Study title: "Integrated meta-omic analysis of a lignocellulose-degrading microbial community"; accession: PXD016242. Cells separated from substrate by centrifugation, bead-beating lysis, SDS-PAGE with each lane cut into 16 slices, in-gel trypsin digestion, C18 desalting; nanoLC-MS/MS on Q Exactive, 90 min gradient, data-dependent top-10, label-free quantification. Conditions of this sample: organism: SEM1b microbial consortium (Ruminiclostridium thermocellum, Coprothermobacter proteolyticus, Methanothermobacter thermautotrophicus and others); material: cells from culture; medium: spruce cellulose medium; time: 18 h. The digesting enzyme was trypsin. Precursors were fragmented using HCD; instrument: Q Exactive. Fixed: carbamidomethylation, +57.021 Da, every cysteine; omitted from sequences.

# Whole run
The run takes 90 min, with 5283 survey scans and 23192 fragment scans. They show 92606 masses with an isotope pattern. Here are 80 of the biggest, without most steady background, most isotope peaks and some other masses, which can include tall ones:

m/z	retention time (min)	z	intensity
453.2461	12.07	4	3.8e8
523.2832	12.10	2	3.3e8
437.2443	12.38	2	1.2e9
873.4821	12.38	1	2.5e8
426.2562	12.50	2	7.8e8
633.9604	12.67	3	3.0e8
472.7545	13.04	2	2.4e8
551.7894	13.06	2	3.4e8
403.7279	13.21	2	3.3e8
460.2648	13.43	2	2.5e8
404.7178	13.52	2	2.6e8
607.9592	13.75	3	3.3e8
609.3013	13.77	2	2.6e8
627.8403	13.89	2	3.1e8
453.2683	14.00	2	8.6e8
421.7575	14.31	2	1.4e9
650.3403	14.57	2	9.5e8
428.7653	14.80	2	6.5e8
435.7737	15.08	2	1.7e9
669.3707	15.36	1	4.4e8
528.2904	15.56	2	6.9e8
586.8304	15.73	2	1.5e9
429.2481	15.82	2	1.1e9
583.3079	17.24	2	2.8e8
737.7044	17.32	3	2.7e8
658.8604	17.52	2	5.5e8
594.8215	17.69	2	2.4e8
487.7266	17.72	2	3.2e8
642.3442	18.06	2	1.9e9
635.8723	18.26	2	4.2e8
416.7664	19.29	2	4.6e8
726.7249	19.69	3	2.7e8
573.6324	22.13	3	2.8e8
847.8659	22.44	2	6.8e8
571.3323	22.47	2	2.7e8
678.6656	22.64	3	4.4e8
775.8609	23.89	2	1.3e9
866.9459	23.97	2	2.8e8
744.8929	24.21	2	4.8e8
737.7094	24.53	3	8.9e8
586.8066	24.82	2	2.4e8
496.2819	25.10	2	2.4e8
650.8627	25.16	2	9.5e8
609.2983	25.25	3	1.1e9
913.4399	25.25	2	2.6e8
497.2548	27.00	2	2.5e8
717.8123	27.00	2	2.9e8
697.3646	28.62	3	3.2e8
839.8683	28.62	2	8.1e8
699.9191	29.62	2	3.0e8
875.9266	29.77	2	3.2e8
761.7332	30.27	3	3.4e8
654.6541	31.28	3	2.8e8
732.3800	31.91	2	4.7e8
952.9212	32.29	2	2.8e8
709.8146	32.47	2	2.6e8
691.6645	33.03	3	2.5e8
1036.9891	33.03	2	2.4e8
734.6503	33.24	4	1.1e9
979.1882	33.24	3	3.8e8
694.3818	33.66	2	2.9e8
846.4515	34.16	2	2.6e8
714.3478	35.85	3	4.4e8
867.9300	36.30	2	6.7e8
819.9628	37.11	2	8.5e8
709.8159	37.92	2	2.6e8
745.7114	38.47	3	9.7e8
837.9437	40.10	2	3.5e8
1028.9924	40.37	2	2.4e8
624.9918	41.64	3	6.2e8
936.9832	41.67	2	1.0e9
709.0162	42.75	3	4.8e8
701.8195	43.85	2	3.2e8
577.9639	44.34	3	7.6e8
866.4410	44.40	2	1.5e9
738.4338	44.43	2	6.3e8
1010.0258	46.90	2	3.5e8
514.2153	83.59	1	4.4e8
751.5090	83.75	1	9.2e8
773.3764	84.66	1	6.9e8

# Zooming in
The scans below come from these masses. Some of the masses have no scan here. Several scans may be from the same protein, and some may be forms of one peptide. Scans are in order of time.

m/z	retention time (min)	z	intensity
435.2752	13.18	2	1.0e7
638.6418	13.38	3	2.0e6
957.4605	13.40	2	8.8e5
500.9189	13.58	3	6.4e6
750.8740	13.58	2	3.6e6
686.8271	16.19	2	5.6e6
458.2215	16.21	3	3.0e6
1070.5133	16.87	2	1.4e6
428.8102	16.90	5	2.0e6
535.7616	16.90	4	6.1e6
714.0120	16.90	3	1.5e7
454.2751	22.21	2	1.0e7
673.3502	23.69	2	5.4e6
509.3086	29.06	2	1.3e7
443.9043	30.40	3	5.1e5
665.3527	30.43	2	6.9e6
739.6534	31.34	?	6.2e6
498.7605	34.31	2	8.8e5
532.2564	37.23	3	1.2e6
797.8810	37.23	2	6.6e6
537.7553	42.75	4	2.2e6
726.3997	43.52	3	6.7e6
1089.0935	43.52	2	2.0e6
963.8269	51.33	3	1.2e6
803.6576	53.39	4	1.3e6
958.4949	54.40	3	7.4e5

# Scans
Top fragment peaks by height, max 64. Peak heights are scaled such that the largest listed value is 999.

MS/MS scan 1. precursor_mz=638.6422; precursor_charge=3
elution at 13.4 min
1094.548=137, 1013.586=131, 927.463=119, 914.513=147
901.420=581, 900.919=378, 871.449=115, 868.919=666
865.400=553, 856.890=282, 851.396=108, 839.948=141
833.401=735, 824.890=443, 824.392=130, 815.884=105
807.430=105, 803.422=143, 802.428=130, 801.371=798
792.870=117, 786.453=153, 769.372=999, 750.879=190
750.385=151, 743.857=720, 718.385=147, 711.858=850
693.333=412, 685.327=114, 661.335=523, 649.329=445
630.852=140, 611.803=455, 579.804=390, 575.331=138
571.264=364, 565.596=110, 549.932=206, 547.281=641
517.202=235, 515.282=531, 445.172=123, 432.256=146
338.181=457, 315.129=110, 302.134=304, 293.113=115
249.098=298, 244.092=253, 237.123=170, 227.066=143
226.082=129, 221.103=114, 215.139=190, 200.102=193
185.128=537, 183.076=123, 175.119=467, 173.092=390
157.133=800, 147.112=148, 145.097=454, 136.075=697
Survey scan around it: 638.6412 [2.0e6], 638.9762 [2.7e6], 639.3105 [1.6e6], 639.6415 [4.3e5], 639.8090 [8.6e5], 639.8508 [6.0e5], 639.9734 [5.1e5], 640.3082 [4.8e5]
Rank 1: LAQDTYEARPNIM[Oxidation]GYR
P(correct): 99%
From: Adenosylhomocysteinase (ahcY, B5Y6W7, Coprothermobacter proteolyticus)
Matched peaks:
1094.548=137 "none", 1013.586=131 "none", 927.463=119 "none", 914.513=147 "none"
901.420=581 "y_15++ isotope", 900.919=378 "y_15++", 871.449=115 "none", 868.919=666 "y_15-CH4SO++"
865.400=553 "y_14++", 856.890=282 "y_14-NH3++", 851.396=108 "none", 839.948=141 "none"
833.401=735 "y_14-CH4SO++", 824.890=443 "none", 824.392=130 "none", 815.884=105 "none"
807.430=105 "none", 803.422=143 "none", 802.428=130 "none", 801.371=798 "y_13++"
792.870=117 "none", 786.453=153 "none", 769.372=999 "y_6", 750.879=190 "none"
750.385=151 "none", 743.857=720 "y_12++", 718.385=147 "none", 711.858=850 "y_12-CH4SO++"
693.333=412 "y_11++", 685.327=114 "none", 661.335=523 "y_11-CH4SO++", 649.329=445 "none"
630.852=140 "none", 611.803=455 "y_10++", 579.804=390 "y_10-CH4SO++", 575.331=138 "none"
571.264=364 "none", 565.596=110 "none", 549.932=206 "none", 547.281=641 "y_9++"
517.202=235 "none", 515.282=531 "y_9-CH4SO++", 445.172=123 "none", 432.256=146 "none"
338.181=457 "y_2", 315.129=110 "internal-AQD", 302.134=304 "none", 293.113=115 "internal-YE"
249.098=298 "none", 244.092=253 "internal-QD", 237.123=170 "none", 227.066=143 "none"
226.082=129 "none", 221.103=114 "none", 215.139=190 "none", 200.102=193 "internal-AQ"
185.128=537 "b_2", 183.076=123 "none", 175.119=467 "y_1", 173.092=390 "none"
157.133=800 "a_2", 147.112=148 "none", 145.097=454 "none", 136.075=697 "imm Y"

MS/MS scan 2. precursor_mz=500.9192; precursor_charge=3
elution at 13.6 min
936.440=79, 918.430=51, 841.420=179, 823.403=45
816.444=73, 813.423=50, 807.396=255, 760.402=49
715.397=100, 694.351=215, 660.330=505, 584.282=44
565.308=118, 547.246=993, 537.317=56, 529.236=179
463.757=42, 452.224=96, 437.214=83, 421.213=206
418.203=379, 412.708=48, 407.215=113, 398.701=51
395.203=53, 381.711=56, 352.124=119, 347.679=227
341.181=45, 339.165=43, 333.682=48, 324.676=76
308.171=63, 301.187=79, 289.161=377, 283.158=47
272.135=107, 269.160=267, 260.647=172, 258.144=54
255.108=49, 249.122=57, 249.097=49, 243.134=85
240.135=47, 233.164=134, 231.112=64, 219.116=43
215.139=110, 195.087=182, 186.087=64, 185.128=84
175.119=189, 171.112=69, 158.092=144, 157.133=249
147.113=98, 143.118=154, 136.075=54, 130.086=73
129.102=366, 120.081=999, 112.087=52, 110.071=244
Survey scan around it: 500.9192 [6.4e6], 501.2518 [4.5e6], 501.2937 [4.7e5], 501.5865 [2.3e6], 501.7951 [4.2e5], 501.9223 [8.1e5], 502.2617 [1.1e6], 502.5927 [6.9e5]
Rank 1: KEHGIEFLEENR
P(correct): 99%
From: Asparagine--tRNA ligase (asnS, B5Y849, Coprothermobacter proteolyticus)
Matched peaks:
936.440=79 "y_7", 918.430=51 "y_7-H2O", 841.420=179 "b_7", 823.403=45 "b_7-H2O"
816.444=73 "none", 813.423=50 "a_7", 807.396=255 "y_6", 760.402=49 "none"
715.397=100 "none", 694.351=215 "b_6", 660.330=505 "y_5", 584.282=44 "none"
565.308=118 "b_5", 547.246=993 "y_4", 537.317=56 "a_5", 529.236=179 "y_4-H2O"
463.757=42 "none", 452.224=96 "b_4", 437.214=83 "internal-EHGI", 421.213=206 "b_7++"
418.203=379 "y_3", 412.708=48 "none", 407.215=113 "none", 398.701=51 "none"
395.203=53 "b_3", 381.711=56 "none", 352.124=119 "none", 347.679=227 "b_6++"
341.181=45 "none", 339.165=43 "b_6-NH3++", 333.682=48 "none", 324.676=76 "none"
308.171=63 "internal-HGI", 301.187=79 "none", 289.161=377 "y_2", 283.158=47 "b_5++"
272.135=107 "y_2-NH3", 269.160=267 "none", 260.647=172 "none", 258.144=54 "b_2"
255.108=49 "none", 249.122=57 "none", 249.097=49 "none", 243.134=85 "internal-IE"
240.135=47 "b_2-H2O", 233.164=134 "none", 231.112=64 "none", 219.116=43 "none"
215.139=110 "internal-IE-CO", 195.087=182 "internal-HG", 186.087=64 "none", 185.128=84 "none"
175.119=189 "y_1", 171.112=69 "internal-GI", 158.092=144 "y_1-NH3", 157.133=249 "none"
147.113=98 "none", 143.118=154 "internal-GI-CO", 136.075=54 "none", 130.086=73 "none"
129.102=366 "none", 120.081=999 "imm F", 112.087=52 "imm R-NH3", 110.071=244 "imm H"

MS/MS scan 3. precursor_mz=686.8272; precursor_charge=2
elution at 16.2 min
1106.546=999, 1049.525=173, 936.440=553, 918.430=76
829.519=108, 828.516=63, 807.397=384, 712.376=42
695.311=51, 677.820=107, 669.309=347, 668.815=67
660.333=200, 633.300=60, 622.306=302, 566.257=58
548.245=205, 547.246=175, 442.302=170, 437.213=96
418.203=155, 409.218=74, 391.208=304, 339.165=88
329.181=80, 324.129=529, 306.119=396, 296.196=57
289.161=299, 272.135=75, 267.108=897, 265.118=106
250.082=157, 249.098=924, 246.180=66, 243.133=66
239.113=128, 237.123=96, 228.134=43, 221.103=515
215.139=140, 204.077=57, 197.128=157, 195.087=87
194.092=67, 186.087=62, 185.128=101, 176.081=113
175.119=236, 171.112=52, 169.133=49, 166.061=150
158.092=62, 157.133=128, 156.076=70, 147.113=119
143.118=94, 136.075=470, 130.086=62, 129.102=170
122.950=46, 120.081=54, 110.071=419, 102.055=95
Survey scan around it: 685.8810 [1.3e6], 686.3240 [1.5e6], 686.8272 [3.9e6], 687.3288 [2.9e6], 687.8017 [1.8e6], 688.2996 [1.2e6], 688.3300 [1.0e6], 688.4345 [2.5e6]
Against scan 2, this peptide measures about 128.10 Da lighter. The peaks in common include that scan's y_1, y_2, y_3, y_4, y_5, y_6 and y_7. Moved by the same mass: scan 2's b_3 to 267.108 (b_2 here), b_4 to 324.129 (b_3 here), b_5 to 437.213 (b_4 here), b_6 to 566.257 (b_5 here).
Rank 1: EHGIEFLEENR
P(correct): 99%
From: Asparagine--tRNA ligase (asnS, B5Y849, Coprothermobacter proteolyticus)
Matched peaks:
1106.546=999 "y_9", 1049.525=173 "y_8", 936.440=553 "y_7", 918.430=76 "y_7-H2O"
829.519=108 "none", 828.516=63 "none", 807.397=384 "y_6", 712.376=42 "none"
695.311=51 "b_6-H2O", 677.820=107 "parent-H2O++", 669.309=347 "none", 668.815=67 "none"
660.333=200 "y_5", 633.300=60 "none", 622.306=302 "y_10++", 566.257=58 "b_5"
548.245=205 "b_5-H2O", 547.246=175 "y_4", 442.302=170 "none", 437.213=96 "b_4"
418.203=155 "y_3", 409.218=74 "a_4", 391.208=304 "none", 339.165=88 "none"
329.181=80 "none", 324.129=529 "b_3", 306.119=396 "b_3-H2O", 296.196=57 "none"
289.161=299 "y_2", 272.135=75 "y_2-NH3", 267.108=897 "b_2", 265.118=106 "none"
250.082=157 "none", 249.098=924 "b_2-H2O", 246.180=66 "none", 243.133=66 "internal-IE"
239.113=128 "a_2", 237.123=96 "none", 228.134=43 "none", 221.103=515 "none"
215.139=140 "internal-IE-CO", 204.077=57 "none", 197.128=157 "none", 195.087=87 "internal-HG"
194.092=67 "none", 186.087=62 "none", 185.128=101 "none", 176.081=113 "none"
175.119=236 "y_1", 171.112=52 "internal-GI", 169.133=49 "none", 166.061=150 "none"
158.092=62 "y_1-NH3", 157.133=128 "none", 156.076=70 "none", 147.113=119 "none"
143.118=94 "internal-GI-CO", 136.075=470 "none", 130.086=62 "none", 129.102=170 "none"
122.950=46 "none", 120.081=54 "imm F", 110.071=419 "imm H", 102.055=95 "a_1"

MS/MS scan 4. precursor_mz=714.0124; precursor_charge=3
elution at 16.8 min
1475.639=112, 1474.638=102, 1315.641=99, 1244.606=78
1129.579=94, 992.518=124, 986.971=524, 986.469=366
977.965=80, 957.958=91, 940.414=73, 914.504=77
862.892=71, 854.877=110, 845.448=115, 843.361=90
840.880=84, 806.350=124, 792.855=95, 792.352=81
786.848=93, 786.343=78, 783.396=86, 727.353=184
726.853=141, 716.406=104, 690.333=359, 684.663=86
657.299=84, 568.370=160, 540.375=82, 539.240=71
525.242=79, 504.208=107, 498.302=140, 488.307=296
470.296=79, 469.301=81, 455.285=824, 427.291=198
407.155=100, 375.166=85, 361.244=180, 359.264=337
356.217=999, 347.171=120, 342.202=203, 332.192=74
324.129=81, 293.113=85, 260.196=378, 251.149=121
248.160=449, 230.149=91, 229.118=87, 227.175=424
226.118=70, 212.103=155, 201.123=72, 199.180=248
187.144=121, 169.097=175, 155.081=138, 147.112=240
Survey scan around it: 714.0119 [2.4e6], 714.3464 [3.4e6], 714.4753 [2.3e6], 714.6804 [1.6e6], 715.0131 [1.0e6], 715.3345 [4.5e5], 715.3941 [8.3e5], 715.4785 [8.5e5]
Rank 1: APGGYEIHADHFEAFHITK
P(correct): 99%
From: Asparagine--tRNA ligase (asnS, B5Y849, Coprothermobacter proteolyticus)
Matched peaks:
1475.639=112 "none", 1474.638=102 "none", 1315.641=99 "y_11", 1244.606=78 "y_10"
1129.579=94 "y_9", 992.518=124 "y_8", 986.971=524 "y_17++ isotope", 986.469=366 "y_17++"
977.965=80 "y_17-NH3++", 957.958=91 "y_16++", 940.414=73 "none", 914.504=77 "none"
862.892=71 "none", 854.877=110 "none", 845.448=115 "y_7", 843.361=90 "none"
840.880=84 "none", 806.350=124 "none", 792.855=95 "none", 792.352=81 "none"
786.848=93 "none", 786.343=78 "none", 783.396=86 "y_13++", 727.353=184 "y_12++ isotope"
726.853=141 "y_12++", 716.406=104 "y_6", 690.333=359 "y_18+++", 684.663=86 "none"
657.299=84 "none", 568.370=160 "none", 540.375=82 "none", 539.240=71 "none"
525.242=79 "none", 504.208=107 "internal-PGGYE", 498.302=140 "y_4", 488.307=296 "none"
470.296=79 "none", 469.301=81 "none", 455.285=824 "none", 427.291=198 "none"
407.155=100 "internal-GGYE", 375.166=85 "internal-PGGY", 361.244=180 "y_3", 359.264=337 "none"
356.217=999 "none", 347.171=120 "none", 342.202=203 "none", 332.192=74 "none"
324.129=81 "internal-HAD", 293.113=85 "none", 260.196=378 "none", 251.149=121 "none"
248.160=449 "y_2", 230.149=91 "y_2-H2O", 229.118=87 "none", 227.175=424 "none"
226.118=70 "b_3", 212.103=155 "internal-PGG", 201.123=72 "none", 199.180=248 "none"
187.144=121 "none", 169.097=175 "b_2", 155.081=138 "none", 147.112=240 "y_1"

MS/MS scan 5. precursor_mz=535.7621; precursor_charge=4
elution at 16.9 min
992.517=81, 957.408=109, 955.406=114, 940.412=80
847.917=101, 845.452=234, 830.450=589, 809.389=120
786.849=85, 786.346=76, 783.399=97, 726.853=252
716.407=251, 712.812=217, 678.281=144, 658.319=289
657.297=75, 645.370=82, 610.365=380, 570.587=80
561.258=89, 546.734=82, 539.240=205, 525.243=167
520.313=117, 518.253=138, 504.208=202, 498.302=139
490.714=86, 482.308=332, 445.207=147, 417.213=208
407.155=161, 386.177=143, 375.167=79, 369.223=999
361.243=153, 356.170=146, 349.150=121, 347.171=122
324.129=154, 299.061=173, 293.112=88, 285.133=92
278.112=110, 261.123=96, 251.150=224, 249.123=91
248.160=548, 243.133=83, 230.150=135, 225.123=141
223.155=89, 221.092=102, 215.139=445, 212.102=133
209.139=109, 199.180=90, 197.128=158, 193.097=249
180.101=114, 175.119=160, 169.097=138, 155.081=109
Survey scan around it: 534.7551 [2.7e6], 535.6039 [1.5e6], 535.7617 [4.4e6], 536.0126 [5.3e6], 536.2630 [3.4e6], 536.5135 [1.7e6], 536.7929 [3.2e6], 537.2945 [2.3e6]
The same neutral mass as scan 4, in a different charge state and at about the same time. Recurring here: scan 4's y_2, y_3, y_4, y_6, y_7, y_8, y_12++ and y_13++.
Rank 1: APGGYEIHADHFEAFHITK
P(correct): 99%
From: Asparagine--tRNA ligase (asnS, B5Y849, Coprothermobacter proteolyticus)
Matched peaks:
992.517=81 "y_8", 957.408=109 "none", 955.406=114 "none", 940.412=80 "none"
847.917=101 "y_14++", 845.452=234 "y_7", 830.450=589 "none", 809.389=120 "none"
786.849=85 "none", 786.346=76 "none", 783.399=97 "y_13++", 726.853=252 "y_12++"
716.407=251 "y_6", 712.812=217 "b_13++", 678.281=144 "none", 658.319=289 "y_11++"
657.297=75 "none", 645.370=82 "y_5", 610.365=380 "none", 570.587=80 "none"
561.258=89 "none", 546.734=82 "none", 539.240=205 "none", 525.243=167 "none"
520.313=117 "none", 518.253=138 "none", 504.208=202 "internal-PGGYE", 498.302=139 "y_4"
490.714=86 "none", 482.308=332 "none", 445.207=147 "none", 417.213=208 "none"
407.155=161 "internal-GGYE", 386.177=143 "none", 375.167=79 "internal-PGGY", 369.223=999 "none"
361.243=153 "y_3", 356.170=146 "internal-AFH", 349.150=121 "none", 347.171=122 "none"
324.129=154 "internal-HAD", 299.061=173 "none", 293.112=88 "none", 285.133=92 "none"
278.112=110 "internal-GGY", 261.123=96 "none", 251.150=224 "none", 249.123=91 "none"
248.160=548 "y_2", 243.133=83 "none", 230.150=135 "y_2-H2O", 225.123=141 "none"
223.155=89 "none", 221.092=102 "none", 215.139=445 "none", 212.102=133 "internal-PGG"
209.139=109 "none", 199.180=90 "none", 197.128=158 "none", 193.097=249 "none"
180.101=114 "none", 175.119=160 "none", 169.097=138 "b_2", 155.081=109 "none"

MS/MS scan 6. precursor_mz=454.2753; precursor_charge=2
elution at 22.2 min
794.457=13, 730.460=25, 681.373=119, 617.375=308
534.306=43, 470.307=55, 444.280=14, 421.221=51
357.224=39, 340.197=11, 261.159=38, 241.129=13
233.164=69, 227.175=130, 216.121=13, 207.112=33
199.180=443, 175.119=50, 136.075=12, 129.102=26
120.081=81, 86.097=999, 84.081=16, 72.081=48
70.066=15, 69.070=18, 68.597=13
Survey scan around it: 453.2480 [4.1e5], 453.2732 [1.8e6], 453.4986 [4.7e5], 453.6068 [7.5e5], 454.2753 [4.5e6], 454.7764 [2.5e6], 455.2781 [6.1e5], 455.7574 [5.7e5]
Rank 1: IIFIVM[Oxidation]R
P(correct): 99%
From: Asparagine--tRNA ligase (asnS, B5Y849, Coprothermobacter proteolyticus)
Matched peaks:
794.457=13 "y_6", 730.460=25 "y_6-CH4SO", 681.373=119 "y_5", 617.375=308 "y_5-CH4SO"
534.306=43 "y_4", 470.307=55 "y_4-CH4SO", 444.280=14 "none", 421.221=51 "y_3"
357.224=39 "y_3-CH4SO", 340.197=11 "none", 261.159=38 "internal-IF", 241.129=13 "none"
233.164=69 "internal-IF-CO", 227.175=130 "b_2", 216.121=13 "none", 207.112=33 "none"
199.180=443 "a_2", 175.119=50 "y_1", 136.075=12 "none", 129.102=26 "none"
120.081=81 "imm F", 86.097=999 "imm L/I", 84.081=16 "none", 72.081=48 "imm V"
70.066=15 "none", 69.070=18 "none", 68.597=13 "none"

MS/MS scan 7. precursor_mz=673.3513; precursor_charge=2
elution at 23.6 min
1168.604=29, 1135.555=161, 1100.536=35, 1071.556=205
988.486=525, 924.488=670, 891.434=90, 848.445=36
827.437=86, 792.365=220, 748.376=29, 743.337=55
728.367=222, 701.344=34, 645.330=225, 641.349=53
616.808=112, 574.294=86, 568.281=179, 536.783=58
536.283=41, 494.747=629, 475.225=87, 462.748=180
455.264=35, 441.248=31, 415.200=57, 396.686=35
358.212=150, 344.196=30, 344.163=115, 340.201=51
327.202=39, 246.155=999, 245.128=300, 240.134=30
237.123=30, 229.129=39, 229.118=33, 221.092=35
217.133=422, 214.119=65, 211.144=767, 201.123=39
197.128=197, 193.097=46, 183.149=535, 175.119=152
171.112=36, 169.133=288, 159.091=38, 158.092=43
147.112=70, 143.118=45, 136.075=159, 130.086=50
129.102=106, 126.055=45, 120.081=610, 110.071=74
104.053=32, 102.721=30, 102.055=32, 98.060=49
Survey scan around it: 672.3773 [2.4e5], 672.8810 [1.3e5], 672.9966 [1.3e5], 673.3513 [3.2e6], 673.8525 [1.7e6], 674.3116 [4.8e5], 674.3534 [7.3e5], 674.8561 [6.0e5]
Rank 1: LPFPVM[Oxidation]AVNDAR
P(correct): 99%
From: Adenosylhomocysteinase (ahcY, B5Y6W7, Coprothermobacter proteolyticus)
Matched peaks:
1168.604=29 "y_11-CH4SO", 1135.555=161 "y_10", 1100.536=35 "b_10", 1071.556=205 "y_10-CH4SO"
988.486=525 "y_9", 924.488=670 "y_9-CH4SO", 891.434=90 "y_8", 848.445=36 "none"
827.437=86 "y_8-CH4SO", 792.365=220 "y_7", 748.376=29 "none", 743.337=55 "none"
728.367=222 "y_7-CH4SO", 701.344=34 "none", 645.330=225 "y_6", 641.349=53 "parent-CH4SO++"
616.808=112 "y_11++", 574.294=86 "y_5", 568.281=179 "y_10++", 536.783=58 "none"
536.283=41 "y_10-CH4SO++", 494.747=629 "y_9++", 475.225=87 "y_4", 462.748=180 "y_9-CH4SO++"
455.264=35 "b_4", 441.248=31 "internal-PFPV", 415.200=57 "internal-PVM[Oxidation]A", 396.686=35 "y_7++"
358.212=150 "b_3", 344.196=30 "internal-FPV", 344.163=115 "internal-PVM[Oxidation]", 340.201=51 "b_3-H2O"
327.202=39 "none", 246.155=999 "y_2", 245.128=300 "internal-PF", 240.134=30 "none"
237.123=30 "none", 229.129=39 "y_2-NH3", 229.118=33 "none", 221.092=35 "none"
217.133=422 "internal-PF-CO", 214.119=65 "internal-VN", 211.144=767 "b_2", 201.123=39 "none"
197.128=197 "internal-PV", 193.097=46 "none", 183.149=535 "a_2", 175.119=152 "y_1"
171.112=36 "internal-AV", 169.133=288 "internal-PV-CO", 159.091=38 "none", 158.092=43 "y_1-NH3"
147.112=70 "none", 143.118=45 "internal-AV-CO", 136.075=159 "none", 130.086=50 "none"
129.102=106 "none", 126.055=45 "none", 120.081=610 "imm F", 110.071=74 "none"
104.053=32 "imm M", 102.721=30 "none", 102.055=32 "none", 98.060=49 "none"

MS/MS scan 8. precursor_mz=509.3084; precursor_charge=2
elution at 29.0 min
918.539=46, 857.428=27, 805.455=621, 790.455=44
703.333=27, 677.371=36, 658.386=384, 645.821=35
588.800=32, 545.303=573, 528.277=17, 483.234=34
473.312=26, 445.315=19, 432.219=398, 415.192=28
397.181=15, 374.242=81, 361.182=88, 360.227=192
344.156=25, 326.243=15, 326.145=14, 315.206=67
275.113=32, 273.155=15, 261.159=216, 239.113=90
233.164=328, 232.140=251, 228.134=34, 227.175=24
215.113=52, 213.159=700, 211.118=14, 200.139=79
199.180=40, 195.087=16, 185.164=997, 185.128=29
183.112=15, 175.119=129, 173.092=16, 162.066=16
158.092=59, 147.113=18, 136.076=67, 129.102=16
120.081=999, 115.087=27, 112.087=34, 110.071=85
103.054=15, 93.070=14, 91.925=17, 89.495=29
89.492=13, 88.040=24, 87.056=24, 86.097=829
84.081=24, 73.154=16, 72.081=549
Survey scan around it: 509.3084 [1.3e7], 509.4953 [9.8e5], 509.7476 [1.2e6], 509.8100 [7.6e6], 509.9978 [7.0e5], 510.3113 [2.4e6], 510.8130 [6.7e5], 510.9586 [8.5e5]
Rank 1: VLFLIAEGR
P(correct): 99%
From: Adenosylhomocysteinase (ahcY, B5Y6W7, Coprothermobacter proteolyticus)
Matched peaks:
918.539=46 "y_8", 857.428=27 "none", 805.455=621 "y_7", 790.455=44 "none"
703.333=27 "none", 677.371=36 "none", 658.386=384 "y_6", 645.821=35 "none"
588.800=32 "none", 545.303=573 "y_5", 528.277=17 "y_5-NH3", 483.234=34 "none"
473.312=26 "b_4", 445.315=19 "a_4", 432.219=398 "y_4", 415.192=28 "y_4-NH3"
397.181=15 "none", 374.242=81 "internal-LFL", 361.182=88 "y_3", 360.227=192 "b_3"
344.156=25 "y_3-NH3", 326.243=15 "none", 326.145=14 "none", 315.206=67 "none"
275.113=32 "none", 273.155=15 "y_5++", 261.159=216 "internal-LF", 239.113=90 "none"
233.164=328 "internal-LF-CO", 232.140=251 "y_2", 228.134=34 "none", 227.175=24 "internal-LI"
215.113=52 "y_2-NH3", 213.159=700 "b_2", 211.118=14 "none", 200.139=79 "none"
199.180=40 "internal-LI-CO", 195.087=16 "none", 185.164=997 "a_2", 185.128=29 "internal-IA"
183.112=15 "none", 175.119=129 "y_1", 173.092=16 "none", 162.066=16 "none"
158.092=59 "y_1-NH3", 147.113=18 "none", 136.076=67 "none", 129.102=16 "none"
120.081=999 "imm F", 115.087=27 "none", 112.087=34 "imm R-NH3", 110.071=85 "none"
103.054=15 "none", 93.070=14 "none", 91.925=17 "none", 89.495=29 "none"
89.492=13 "none", 88.040=24 "none", 87.056=24 "none", 86.097=829 "imm L/I"
84.081=24 "none", 73.154=16 "none", 72.081=549 "imm V"

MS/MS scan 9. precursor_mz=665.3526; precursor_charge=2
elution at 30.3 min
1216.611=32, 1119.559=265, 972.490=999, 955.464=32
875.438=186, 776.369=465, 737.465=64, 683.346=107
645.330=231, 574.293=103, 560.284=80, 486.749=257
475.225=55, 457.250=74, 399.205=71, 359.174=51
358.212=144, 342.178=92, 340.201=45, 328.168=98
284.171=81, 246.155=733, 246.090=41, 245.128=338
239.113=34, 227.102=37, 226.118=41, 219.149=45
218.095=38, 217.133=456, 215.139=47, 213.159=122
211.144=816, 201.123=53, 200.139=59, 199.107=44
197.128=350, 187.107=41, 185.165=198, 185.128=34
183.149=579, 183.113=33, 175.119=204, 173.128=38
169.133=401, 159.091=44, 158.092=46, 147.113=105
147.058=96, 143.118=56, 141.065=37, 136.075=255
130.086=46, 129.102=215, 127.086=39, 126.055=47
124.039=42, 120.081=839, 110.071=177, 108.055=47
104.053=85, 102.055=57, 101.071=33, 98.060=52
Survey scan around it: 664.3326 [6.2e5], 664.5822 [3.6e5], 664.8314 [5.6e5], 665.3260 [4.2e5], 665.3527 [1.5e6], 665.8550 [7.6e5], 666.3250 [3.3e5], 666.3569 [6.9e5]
Compared with scan 7, this peptide measures about 16.00 Da lighter. Shared peaks include scan 7's b_2, b_3, y_1, y_2, y_4, y_5 and y_6. Shifted by that mass, divided by the ion's charge: scan 7's y_7 to 776.369, y_8 to 875.438, y_9 to 972.490, y_9++ to 486.749, y_10 to 1119.559.
Rank 1: LPFPVMAVNDAR
P(correct): 99%
From: Adenosylhomocysteinase (ahcY, B5Y6W7, Coprothermobacter proteolyticus)
Matched peaks:
1216.611=32 "y_11", 1119.559=265 "y_10", 972.490=999 "y_9", 955.464=32 "y_9-NH3"
875.438=186 "y_8", 776.369=465 "y_7", 737.465=64 "none", 683.346=107 "none"
645.330=231 "y_6", 574.293=103 "y_5", 560.284=80 "y_10++", 486.749=257 "y_9++"
475.225=55 "y_4", 457.250=74 "none", 399.205=71 "internal-PVMA", 359.174=51 "none"
358.212=144 "b_3", 342.178=92 "internal-PFP", 340.201=45 "b_3-H2O", 328.168=98 "internal-PVM"
284.171=81 "none", 246.155=733 "y_2", 246.090=41 "none", 245.128=338 "internal-PF"
239.113=34 "none", 227.102=37 "none", 226.118=41 "none", 219.149=45 "none"
218.095=38 "none", 217.133=456 "internal-PF-CO", 215.139=47 "none", 213.159=122 "none"
211.144=816 "b_2", 201.123=53 "none", 200.139=59 "none", 199.107=44 "none"
197.128=350 "internal-PV", 187.107=41 "none", 185.165=198 "none", 185.128=34 "none"
183.149=579 "a_2", 183.113=33 "none", 175.119=204 "y_1", 173.128=38 "none"
169.133=401 "internal-PV-CO", 159.091=44 "none", 158.092=46 "y_1-NH3", 147.113=105 "none"
147.058=96 "none", 143.118=56 "none", 141.065=37 "none", 136.075=255 "none"
130.086=46 "none", 129.102=215 "none", 127.086=39 "none", 126.055=47 "none"
124.039=42 "none", 120.081=839 "imm F", 110.071=177 "none", 108.055=47 "none"
104.053=85 "imm M", 102.055=57 "none", 101.071=33 "none", 98.060=52 "none"

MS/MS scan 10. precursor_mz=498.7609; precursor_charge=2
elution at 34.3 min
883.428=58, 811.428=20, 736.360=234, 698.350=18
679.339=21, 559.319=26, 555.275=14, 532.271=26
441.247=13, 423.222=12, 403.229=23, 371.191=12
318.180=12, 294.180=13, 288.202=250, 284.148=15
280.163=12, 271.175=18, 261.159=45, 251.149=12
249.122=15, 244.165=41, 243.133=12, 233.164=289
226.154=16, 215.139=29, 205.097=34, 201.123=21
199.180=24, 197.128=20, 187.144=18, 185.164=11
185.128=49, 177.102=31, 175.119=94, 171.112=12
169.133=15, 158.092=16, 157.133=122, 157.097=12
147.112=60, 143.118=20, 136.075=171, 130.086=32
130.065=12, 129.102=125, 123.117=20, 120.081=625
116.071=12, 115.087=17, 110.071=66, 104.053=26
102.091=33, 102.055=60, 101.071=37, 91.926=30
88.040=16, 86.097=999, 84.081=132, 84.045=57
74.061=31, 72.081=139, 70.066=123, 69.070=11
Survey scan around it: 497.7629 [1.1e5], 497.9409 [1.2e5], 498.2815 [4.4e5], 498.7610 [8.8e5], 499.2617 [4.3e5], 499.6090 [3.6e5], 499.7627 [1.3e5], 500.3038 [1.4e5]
Rank 1: LFGFEDLR
P(correct): 99%
From: Threonine--tRNA ligase (thrS, B5Y8S0, Coprothermobacter proteolyticus)
Matched peaks:
883.428=58 "y_7", 811.428=20 "none", 736.360=234 "y_6", 698.350=18 "none"
679.339=21 "y_5", 559.319=26 "none", 555.275=14 "none", 532.271=26 "y_4"
441.247=13 "none", 423.222=12 "none", 403.229=23 "y_3", 371.191=12 "none"
318.180=12 "b_3", 294.180=13 "none", 288.202=250 "y_2", 284.148=15 "none"
280.163=12 "none", 271.175=18 "y_2-NH3", 261.159=45 "b_2", 251.149=12 "none"
249.122=15 "none", 244.165=41 "none", 243.133=12 "none", 233.164=289 "a_2"
226.154=16 "none", 215.139=29 "none", 205.097=34 "internal-FG", 201.123=21 "none"
199.180=24 "none", 197.128=20 "none", 187.144=18 "none", 185.164=11 "none"
185.128=49 "none", 177.102=31 "internal-FG-CO", 175.119=94 "y_1", 171.112=12 "none"
169.133=15 "none", 158.092=16 "y_1-NH3", 157.133=122 "none", 157.097=12 "none"
147.112=60 "none", 143.118=20 "none", 136.075=171 "none", 130.086=32 "none"
130.065=12 "none", 129.102=125 "none", 123.117=20 "none", 120.081=625 "imm F"
116.071=12 "none", 115.087=17 "none", 110.071=66 "none", 104.053=26 "none"
102.091=33 "none", 102.055=60 "imm E", 101.071=37 "none", 91.926=30 "none"
88.040=16 "imm D", 86.097=999 "imm L/I", 84.081=132 "none", 84.045=57 "imm E-H2O"
74.061=31 "none", 72.081=139 "none", 70.066=123 "none", 69.070=11 "none"

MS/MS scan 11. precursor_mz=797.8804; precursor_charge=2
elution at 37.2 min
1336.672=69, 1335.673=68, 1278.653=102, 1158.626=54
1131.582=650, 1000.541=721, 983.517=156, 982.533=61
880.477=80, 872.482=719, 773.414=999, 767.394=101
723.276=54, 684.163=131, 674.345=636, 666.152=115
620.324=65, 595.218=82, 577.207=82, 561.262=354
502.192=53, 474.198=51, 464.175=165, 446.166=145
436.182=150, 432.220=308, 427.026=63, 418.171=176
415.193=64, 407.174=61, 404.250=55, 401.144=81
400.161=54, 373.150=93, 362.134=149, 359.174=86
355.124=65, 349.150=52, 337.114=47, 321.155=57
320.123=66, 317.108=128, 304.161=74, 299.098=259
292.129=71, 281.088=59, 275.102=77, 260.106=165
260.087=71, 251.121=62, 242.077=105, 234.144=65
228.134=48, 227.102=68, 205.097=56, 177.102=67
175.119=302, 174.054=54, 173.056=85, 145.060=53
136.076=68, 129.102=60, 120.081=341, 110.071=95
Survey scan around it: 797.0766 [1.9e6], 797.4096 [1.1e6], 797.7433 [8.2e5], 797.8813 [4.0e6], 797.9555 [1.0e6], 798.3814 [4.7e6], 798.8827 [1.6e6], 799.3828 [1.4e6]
Rank 1: DGSGFMQVVLEQER
P(correct): 99%
From: Asparagine--tRNA ligase (asnS, B5Y849, Coprothermobacter proteolyticus)
Matched peaks:
1336.672=69 "y_11 isotope", 1335.673=68 "y_11", 1278.653=102 "y_10", 1158.626=54 "none"
1131.582=650 "y_9", 1000.541=721 "y_8", 983.517=156 "y_8-NH3", 982.533=61 "y_8-H2O"
880.477=80 "none", 872.482=719 "y_7", 773.414=999 "y_6", 767.394=101 "none"
723.276=54 "b_7", 684.163=131 "none", 674.345=636 "y_5", 666.152=115 "none"
620.324=65 "none", 595.218=82 "b_6", 577.207=82 "b_6-H2O", 561.262=354 "y_4"
502.192=53 "none", 474.198=51 "none", 464.175=165 "b_5", 446.166=145 "b_5-H2O"
436.182=150 "a_5", 432.220=308 "y_3", 427.026=63 "none", 418.171=176 "none"
415.193=64 "y_3-NH3", 407.174=61 "internal-FMQ", 404.250=55 "none", 401.144=81 "none"
400.161=54 "none", 373.150=93 "none", 362.134=149 "none", 359.174=86 "internal-MQV"
355.124=65 "none", 349.150=52 "internal-GSGF", 337.114=47 "none", 321.155=57 "none"
320.123=66 "none", 317.108=128 "b_4", 304.161=74 "y_2", 299.098=259 "b_4-H2O"
292.129=71 "internal-SGF", 281.088=59 "none", 275.102=77 "none", 260.106=165 "internal-MQ"
260.087=71 "b_3", 251.121=62 "none", 242.077=105 "b_3-H2O", 234.144=65 "none"
228.134=48 "internal-QV", 227.102=68 "none", 205.097=56 "internal-GF", 177.102=67 "internal-GF-CO"
175.119=302 "y_1", 174.054=54 "none", 173.056=85 "b_2", 145.060=53 "a_2"
136.076=68 "none", 129.102=60 "none", 120.081=341 "imm F", 110.071=95 "none"

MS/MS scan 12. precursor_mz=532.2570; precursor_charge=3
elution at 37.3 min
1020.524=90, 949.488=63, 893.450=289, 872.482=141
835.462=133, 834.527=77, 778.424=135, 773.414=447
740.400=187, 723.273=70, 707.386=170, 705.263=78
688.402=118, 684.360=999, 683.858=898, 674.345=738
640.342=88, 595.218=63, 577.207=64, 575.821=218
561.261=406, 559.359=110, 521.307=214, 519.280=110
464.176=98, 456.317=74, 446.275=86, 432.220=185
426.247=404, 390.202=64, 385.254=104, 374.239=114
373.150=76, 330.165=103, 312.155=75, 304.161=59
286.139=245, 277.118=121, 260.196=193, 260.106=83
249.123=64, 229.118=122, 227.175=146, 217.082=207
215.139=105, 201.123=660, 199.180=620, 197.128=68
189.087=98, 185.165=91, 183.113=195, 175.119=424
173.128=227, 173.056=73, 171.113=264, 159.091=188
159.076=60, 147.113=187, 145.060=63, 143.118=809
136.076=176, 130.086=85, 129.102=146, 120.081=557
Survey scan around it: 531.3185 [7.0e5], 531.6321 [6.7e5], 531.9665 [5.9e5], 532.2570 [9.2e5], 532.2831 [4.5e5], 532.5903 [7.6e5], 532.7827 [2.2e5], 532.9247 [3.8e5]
The same neutral mass as scan 11, in a different charge state and at about the same time. Shared peaks include that scan's b_7, y_1, y_2, y_3, y_4, y_5, y_6 and y_7.
Rank 1: DGSGFMQVVLEQER
P(correct): 99%
From: Asparagine--tRNA ligase (asnS, B5Y849, Coprothermobacter proteolyticus)
Matched peaks:
1020.524=90 "none", 949.488=63 "none", 893.450=289 "none", 872.482=141 "y_7"
835.462=133 "none", 834.527=77 "none", 778.424=135 "none", 773.414=447 "y_6"
740.400=187 "none", 723.273=70 "b_7", 707.386=170 "none", 705.263=78 "b_7-H2O"
688.402=118 "none", 684.360=999 "none", 683.858=898 "none", 674.345=738 "y_5"
640.342=88 "none", 595.218=63 "b_6", 577.207=64 "b_6-H2O", 575.821=218 "none"
561.261=406 "y_4", 559.359=110 "none", 521.307=214 "none", 519.280=110 "none"
464.176=98 "b_5", 456.317=74 "none", 446.275=86 "none", 432.220=185 "y_3"
426.247=404 "none", 390.202=64 "none", 385.254=104 "none", 374.239=114 "none"
373.150=76 "none", 330.165=103 "none", 312.155=75 "none", 304.161=59 "y_2"
286.139=245 "none", 277.118=121 "none", 260.196=193 "none", 260.106=83 "none"
249.123=64 "none", 229.118=122 "none", 227.175=146 "none", 217.082=207 "none"
215.139=105 "none", 201.123=660 "none", 199.180=620 "none", 197.128=68 "none"
189.087=98 "none", 185.165=91 "none", 183.113=195 "none", 175.119=424 "y_1"
173.128=227 "none", 173.056=73 "b_2", 171.113=264 "none", 159.091=188 "none"
159.076=60 "none", 147.113=187 "none", 145.060=63 "a_2", 143.118=809 "none"
136.076=176 "none", 130.086=85 "none", 129.102=146 "none", 120.081=557 "imm F"

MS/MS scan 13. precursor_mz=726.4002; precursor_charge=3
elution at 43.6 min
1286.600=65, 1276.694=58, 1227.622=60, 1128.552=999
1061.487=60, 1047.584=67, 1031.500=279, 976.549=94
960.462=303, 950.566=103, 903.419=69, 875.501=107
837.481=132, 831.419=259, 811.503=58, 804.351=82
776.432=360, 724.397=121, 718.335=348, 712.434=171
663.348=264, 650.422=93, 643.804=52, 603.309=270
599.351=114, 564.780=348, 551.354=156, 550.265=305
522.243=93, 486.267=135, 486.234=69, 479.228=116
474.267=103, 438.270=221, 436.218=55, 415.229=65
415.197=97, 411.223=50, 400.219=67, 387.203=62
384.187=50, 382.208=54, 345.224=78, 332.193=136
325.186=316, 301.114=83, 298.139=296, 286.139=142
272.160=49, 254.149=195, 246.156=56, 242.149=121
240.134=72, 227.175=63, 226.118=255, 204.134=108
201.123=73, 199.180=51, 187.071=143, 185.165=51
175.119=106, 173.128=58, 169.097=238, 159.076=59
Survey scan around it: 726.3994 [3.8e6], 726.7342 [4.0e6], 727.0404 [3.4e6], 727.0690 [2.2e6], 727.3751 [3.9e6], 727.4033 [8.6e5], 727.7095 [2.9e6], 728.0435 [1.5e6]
Rank 1: GTLQPQVLLVPAEIDEEVAR
P(correct): 99%
From: Adenosylhomocysteinase (ahcY, B5Y6W7, Coprothermobacter proteolyticus)
Matched peaks:
1286.600=65 "none", 1276.694=58 "none", 1227.622=60 "y_11", 1128.552=999 "y_10"
1061.487=60 "none", 1047.584=67 "none", 1031.500=279 "y_9", 976.549=94 "none"
960.462=303 "y_8", 950.566=103 "b_9", 903.419=69 "none", 875.501=107 "none"
837.481=132 "b_8", 831.419=259 "y_7", 811.503=58 "none", 804.351=82 "none"
776.432=360 "none", 724.397=121 "b_7", 718.335=348 "y_6", 712.434=171 "none"
663.348=264 "none", 650.422=93 "internal-PQVLLV", 643.804=52 "none", 603.309=270 "y_5"
599.351=114 "none", 564.780=348 "y_10++", 551.354=156 "internal-PQVLL", 550.265=305 "none"
522.243=93 "none", 486.267=135 "none", 486.234=69 "none", 479.228=116 "none"
474.267=103 "y_4", 438.270=221 "internal-PQVL", 436.218=55 "none", 415.229=65 "none"
415.197=97 "none", 411.223=50 "internal-PAEI", 400.219=67 "b_4", 387.203=62 "none"
384.187=50 "none", 382.208=54 "b_4-H2O", 345.224=78 "y_3", 332.193=136 "none"
325.186=316 "internal-PQV", 301.114=83 "none", 298.139=296 "internal-PAE", 286.139=142 "none"
272.160=49 "b_3", 254.149=195 "b_3-H2O", 246.156=56 "y_2", 242.149=121 "internal-LQ"
240.134=72 "none", 227.175=63 "internal-LL", 226.118=255 "internal-QP", 204.134=108 "none"
201.123=73 "none", 199.180=51 "internal-LL-CO", 187.071=143 "none", 185.165=51 "none"
175.119=106 "y_1", 173.128=58 "none", 169.097=238 "internal-PA", 159.076=59 "b_2"

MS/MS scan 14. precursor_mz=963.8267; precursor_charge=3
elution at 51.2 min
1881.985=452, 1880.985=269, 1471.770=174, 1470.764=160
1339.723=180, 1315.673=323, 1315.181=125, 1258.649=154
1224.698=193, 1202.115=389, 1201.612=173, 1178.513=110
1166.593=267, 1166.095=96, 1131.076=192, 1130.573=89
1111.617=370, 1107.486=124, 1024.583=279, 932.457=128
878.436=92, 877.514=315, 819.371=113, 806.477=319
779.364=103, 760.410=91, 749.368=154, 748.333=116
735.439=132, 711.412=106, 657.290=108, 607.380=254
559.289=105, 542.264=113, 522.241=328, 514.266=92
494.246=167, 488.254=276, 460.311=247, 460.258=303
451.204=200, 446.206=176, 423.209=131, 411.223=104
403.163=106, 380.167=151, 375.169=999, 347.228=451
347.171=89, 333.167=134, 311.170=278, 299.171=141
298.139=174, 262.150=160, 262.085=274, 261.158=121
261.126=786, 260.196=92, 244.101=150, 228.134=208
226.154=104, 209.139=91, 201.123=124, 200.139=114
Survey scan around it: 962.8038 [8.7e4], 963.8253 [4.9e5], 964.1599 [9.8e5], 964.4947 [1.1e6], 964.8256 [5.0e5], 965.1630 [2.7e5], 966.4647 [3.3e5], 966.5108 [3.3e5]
Rank 1: LM[Oxidation]NLAAGQGHPAEIMDLSFAAQFLSLK
P(correct): 99%
From: Adenosylhomocysteinase (ahcY, B5Y6W7, Coprothermobacter proteolyticus)
Matched peaks:
1881.985=452 "y_17 isotope", 1880.985=269 "y_17", 1471.770=174 "y_13 isotope", 1470.764=160 "y_13"
1339.723=180 "y_12", 1315.673=323 "y_25++ isotope", 1315.181=125 "y_25++", 1258.649=154 "none"
1224.698=193 "y_11", 1202.115=389 "y_23++ isotope", 1201.612=173 "y_23++", 1178.513=110 "none"
1166.593=267 "none", 1166.095=96 "y_22++", 1131.076=192 "y_21++ isotope", 1130.573=89 "y_21++"
1111.617=370 "y_10", 1107.486=124 "none", 1024.583=279 "y_9", 932.457=128 "none"
878.436=92 "none", 877.514=315 "y_8", 819.371=113 "none", 806.477=319 "y_7"
779.364=103 "none", 760.410=91 "none", 749.368=154 "none", 748.333=116 "none"
735.439=132 "y_6", 711.412=106 "none", 657.290=108 "internal-PAEIMD", 607.380=254 "y_5"
559.289=105 "b_5", 542.264=113 "b_5-NH3", 522.241=328 "none", 514.266=92 "none"
494.246=167 "none", 488.254=276 "b_4", 460.311=247 "y_4", 460.258=303 "a_4"
451.204=200 "none", 446.206=176 "internal-M[Oxidation]NLA", 423.209=131 "none", 411.223=104 "internal-PAEI"
403.163=106 "none", 380.167=151 "internal-GQGH", 375.169=999 "b_3", 347.228=451 "y_3"
347.171=89 "a_3", 333.167=134 "none", 311.170=278 "b_3-CH4SO", 299.171=141 "internal-NLA"
298.139=174 "internal-PAE", 262.150=160 "none", 262.085=274 "internal-M[Oxidation]N", 261.158=121 "internal-FL"
261.126=786 "b_2", 260.196=92 "y_2", 244.101=150 "none", 228.134=208 "internal-NL"
226.154=104 "none", 209.139=91 "none", 201.123=124 "internal-LS", 200.139=114 "internal-NL-CO"

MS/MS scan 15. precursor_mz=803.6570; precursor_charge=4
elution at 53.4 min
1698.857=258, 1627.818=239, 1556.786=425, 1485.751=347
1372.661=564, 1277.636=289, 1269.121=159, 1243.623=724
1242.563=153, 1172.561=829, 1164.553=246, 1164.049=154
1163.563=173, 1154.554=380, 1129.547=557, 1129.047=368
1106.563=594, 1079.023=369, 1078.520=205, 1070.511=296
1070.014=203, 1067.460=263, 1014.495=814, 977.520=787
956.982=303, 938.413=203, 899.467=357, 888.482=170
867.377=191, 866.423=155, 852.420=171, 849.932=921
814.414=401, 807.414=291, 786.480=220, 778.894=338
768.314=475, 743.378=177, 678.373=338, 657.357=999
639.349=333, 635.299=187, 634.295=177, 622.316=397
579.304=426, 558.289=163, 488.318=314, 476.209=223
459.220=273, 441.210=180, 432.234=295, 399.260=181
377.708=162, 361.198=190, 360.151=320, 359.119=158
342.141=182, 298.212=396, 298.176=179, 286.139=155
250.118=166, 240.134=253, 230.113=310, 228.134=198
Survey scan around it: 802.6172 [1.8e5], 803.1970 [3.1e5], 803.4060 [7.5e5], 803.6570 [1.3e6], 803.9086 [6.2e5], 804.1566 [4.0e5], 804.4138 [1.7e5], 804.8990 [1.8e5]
Rank 1: VVVTGSNPLSTQDDVAAALEHEGLEVFAWR picked at isotope +1
P(correct): 99%
From: Adenosylhomocysteinase (ahcY, B5Y6W7, Coprothermobacter proteolyticus)
Matched peaks:
1698.857=258 "y_15", 1627.818=239 "y_14", 1556.786=425 "y_13", 1485.751=347 "y_12"
1372.661=564 "y_11", 1277.636=289 "y_23++", 1269.121=159 "y_23-NH3++", 1243.623=724 "y_10"
1242.563=153 "none", 1172.561=829 "y_21++", 1164.553=246 "y_21-NH3++ isotope", 1164.049=154 "y_21-NH3++"
1163.563=173 "y_21-H2O++", 1154.554=380 "none", 1129.547=557 "y_20++ isotope", 1129.047=368 "y_20++"
1106.563=594 "y_9", 1079.023=369 "y_19++ isotope", 1078.520=205 "y_19++", 1070.511=296 "y_19-NH3++ isotope"
1070.014=203 "y_19-NH3++", 1067.460=263 "none", 1014.495=814 "y_18++", 977.520=787 "y_8"
956.982=303 "y_17++", 938.413=203 "none", 899.467=357 "y_16++", 888.482=170 "none"
867.377=191 "none", 866.423=155 "none", 852.420=171 "none", 849.932=921 "y_15++"
814.414=401 "y_14++", 807.414=291 "y_6", 786.480=220 "none", 778.894=338 "y_13++"
768.314=475 "none", 743.378=177 "y_12++", 678.373=338 "y_5", 657.357=999 "b_7"
639.349=333 "b_7-H2O", 635.299=187 "none", 634.295=177 "none", 622.316=397 "y_10++"
579.304=426 "y_4", 558.289=163 "none", 488.318=314 "none", 476.209=223 "none"
459.220=273 "none", 441.210=180 "none", 432.234=295 "y_3", 399.260=181 "b_4"
377.708=162 "none", 361.198=190 "y_2", 360.151=320 "internal-TGSN", 359.119=158 "internal-QDD"
342.141=182 "none", 298.212=396 "b_3", 298.176=179 "internal-PLS", 286.139=155 "internal-DVA"
250.118=166 "none", 240.134=253 "none", 230.113=310 "internal-TQ", 228.134=198 "none"

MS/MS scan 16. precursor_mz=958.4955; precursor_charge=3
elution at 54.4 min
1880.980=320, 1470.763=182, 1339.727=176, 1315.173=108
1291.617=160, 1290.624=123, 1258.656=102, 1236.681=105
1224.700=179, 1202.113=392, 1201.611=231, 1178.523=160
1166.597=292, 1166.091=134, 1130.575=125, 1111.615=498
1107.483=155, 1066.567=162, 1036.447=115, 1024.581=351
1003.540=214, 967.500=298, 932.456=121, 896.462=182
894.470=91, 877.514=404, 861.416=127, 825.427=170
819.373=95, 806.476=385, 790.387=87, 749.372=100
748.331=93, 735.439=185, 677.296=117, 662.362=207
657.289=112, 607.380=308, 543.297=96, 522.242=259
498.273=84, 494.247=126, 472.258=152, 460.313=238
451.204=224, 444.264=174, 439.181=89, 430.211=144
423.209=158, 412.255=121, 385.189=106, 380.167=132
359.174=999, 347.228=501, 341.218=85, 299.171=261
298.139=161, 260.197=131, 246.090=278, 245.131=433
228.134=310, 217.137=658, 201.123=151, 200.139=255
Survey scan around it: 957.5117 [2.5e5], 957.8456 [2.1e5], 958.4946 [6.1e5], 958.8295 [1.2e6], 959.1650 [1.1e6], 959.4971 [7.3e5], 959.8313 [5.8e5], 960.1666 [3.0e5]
Compared with scan 14, this peptide measures about 15.99 Da lighter. Recurring here: that scan's y_11, y_12, y_13, y_17, y_21++, y_22++, y_23++ and y_25++. Moved by the same mass: scan 14's b_2 to 245.131, b_3 to 359.174, b_4 to 472.258, b_5 to 543.297.
Rank 1: LMNLAAGQGHPAEIMDLSFAAQFLSLK
P(correct): 99%
From: Adenosylhomocysteinase (ahcY, B5Y6W7, Coprothermobacter proteolyticus)
Matched peaks:
1880.980=320 "y_17", 1470.763=182 "y_13", 1339.727=176 "y_12", 1315.173=108 "y_25++"
1291.617=160 "b_13 isotope", 1290.624=123 "b_13", 1258.656=102 "none", 1236.681=105 "none"
1224.700=179 "y_11", 1202.113=392 "y_23++ isotope", 1201.611=231 "y_23++", 1178.523=160 "none"
1166.597=292 "y_22++ isotope", 1166.091=134 "y_22++", 1130.575=125 "y_21++", 1111.615=498 "y_10"
1107.483=155 "none", 1066.567=162 "none", 1036.447=115 "none", 1024.581=351 "y_9"
1003.540=214 "none", 967.500=298 "none", 932.456=121 "none", 896.462=182 "none"
894.470=91 "none", 877.514=404 "y_8", 861.416=127 "none", 825.427=170 "none"
819.373=95 "none", 806.476=385 "y_7", 790.387=87 "none", 749.372=100 "none"
748.331=93 "none", 735.439=185 "y_6", 677.296=117 "none", 662.362=207 "none"
657.289=112 "internal-PAEIMD", 607.380=308 "y_5", 543.297=96 "b_5", 522.242=259 "none"
498.273=84 "none", 494.247=126 "none", 472.258=152 "b_4", 460.313=238 "y_4"
451.204=224 "none", 444.264=174 "a_4", 439.181=89 "none", 430.211=144 "internal-MNLA"
423.209=158 "none", 412.255=121 "none", 385.189=106 "none", 380.167=132 "internal-GQGH"
359.174=999 "b_3", 347.228=501 "y_3", 341.218=85 "none", 299.171=261 "internal-NLA"
298.139=161 "internal-PAE", 260.197=131 "y_2", 246.090=278 "internal-MN", 245.131=433 "b_2"
228.134=310 "internal-NL", 217.137=658 "a_2", 201.123=151 "internal-LS", 200.139=255 "internal-NL-CO"

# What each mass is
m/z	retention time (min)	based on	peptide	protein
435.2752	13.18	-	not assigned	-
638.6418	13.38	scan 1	LAQDTYEARPNIM[Oxidation]GYR	ahcY
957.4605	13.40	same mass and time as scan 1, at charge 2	LAQDTYEARPNIM[Oxidation]GYR	ahcY
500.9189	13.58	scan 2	KEHGIEFLEENR	asnS
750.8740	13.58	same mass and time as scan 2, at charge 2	KEHGIEFLEENR	asnS
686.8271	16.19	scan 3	EHGIEFLEENR	asnS
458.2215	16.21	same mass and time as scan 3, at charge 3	EHGIEFLEENR	asnS
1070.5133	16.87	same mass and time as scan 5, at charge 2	APGGYEIHADHFEAFHITK	asnS
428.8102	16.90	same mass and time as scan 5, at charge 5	APGGYEIHADHFEAFHITK	asnS
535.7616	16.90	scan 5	APGGYEIHADHFEAFHITK	asnS
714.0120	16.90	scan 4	APGGYEIHADHFEAFHITK	asnS
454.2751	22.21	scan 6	IIFIVM[Oxidation]R	asnS
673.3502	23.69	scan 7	LPFPVM[Oxidation]AVNDAR	ahcY
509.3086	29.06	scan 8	VLFLIAEGR	ahcY
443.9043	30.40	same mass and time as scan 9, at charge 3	LPFPVMAVNDAR	ahcY
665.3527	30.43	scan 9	LPFPVMAVNDAR	ahcY
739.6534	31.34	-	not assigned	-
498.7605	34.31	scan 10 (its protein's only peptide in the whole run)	LFGFEDLR	thrS (rests on one peptide)
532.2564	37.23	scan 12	DGSGFMQVVLEQER	asnS
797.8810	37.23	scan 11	DGSGFMQVVLEQER	asnS
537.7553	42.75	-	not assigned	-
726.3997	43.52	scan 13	GTLQPQVLLVPAEIDEEVAR	ahcY
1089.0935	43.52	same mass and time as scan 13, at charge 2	GTLQPQVLLVPAEIDEEVAR	ahcY
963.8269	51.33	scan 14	LM[Oxidation]NLAAGQGHPAEIMDLSFAAQFLSLK	ahcY
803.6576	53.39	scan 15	VVVTGSNPLSTQDDVAAALEHEGLEVFAWR picked at isotope +1	ahcY
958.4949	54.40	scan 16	LMNLAAGQGHPAEIMDLSFAAQFLSLK	ahcY

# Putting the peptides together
- Scans 1, 7, 8, 9, 13, 14, 15 and 16: 6 peptides of Adenosylhomocysteinase (ahcY, B5Y6W7, Coprothermobacter proteolyticus). These scans cover residues 69-98, 165-176, 306-321, 327-362 and 369-388 of its 412 residues.
- Scans 2, 3, 4, 5, 6, 11 and 12: 5 peptides of Asparagine--tRNA ligase (asnS, B5Y849, Coprothermobacter proteolyticus). These scans cover residues 30-50, 80-98 and 105-116 of its 428 residues.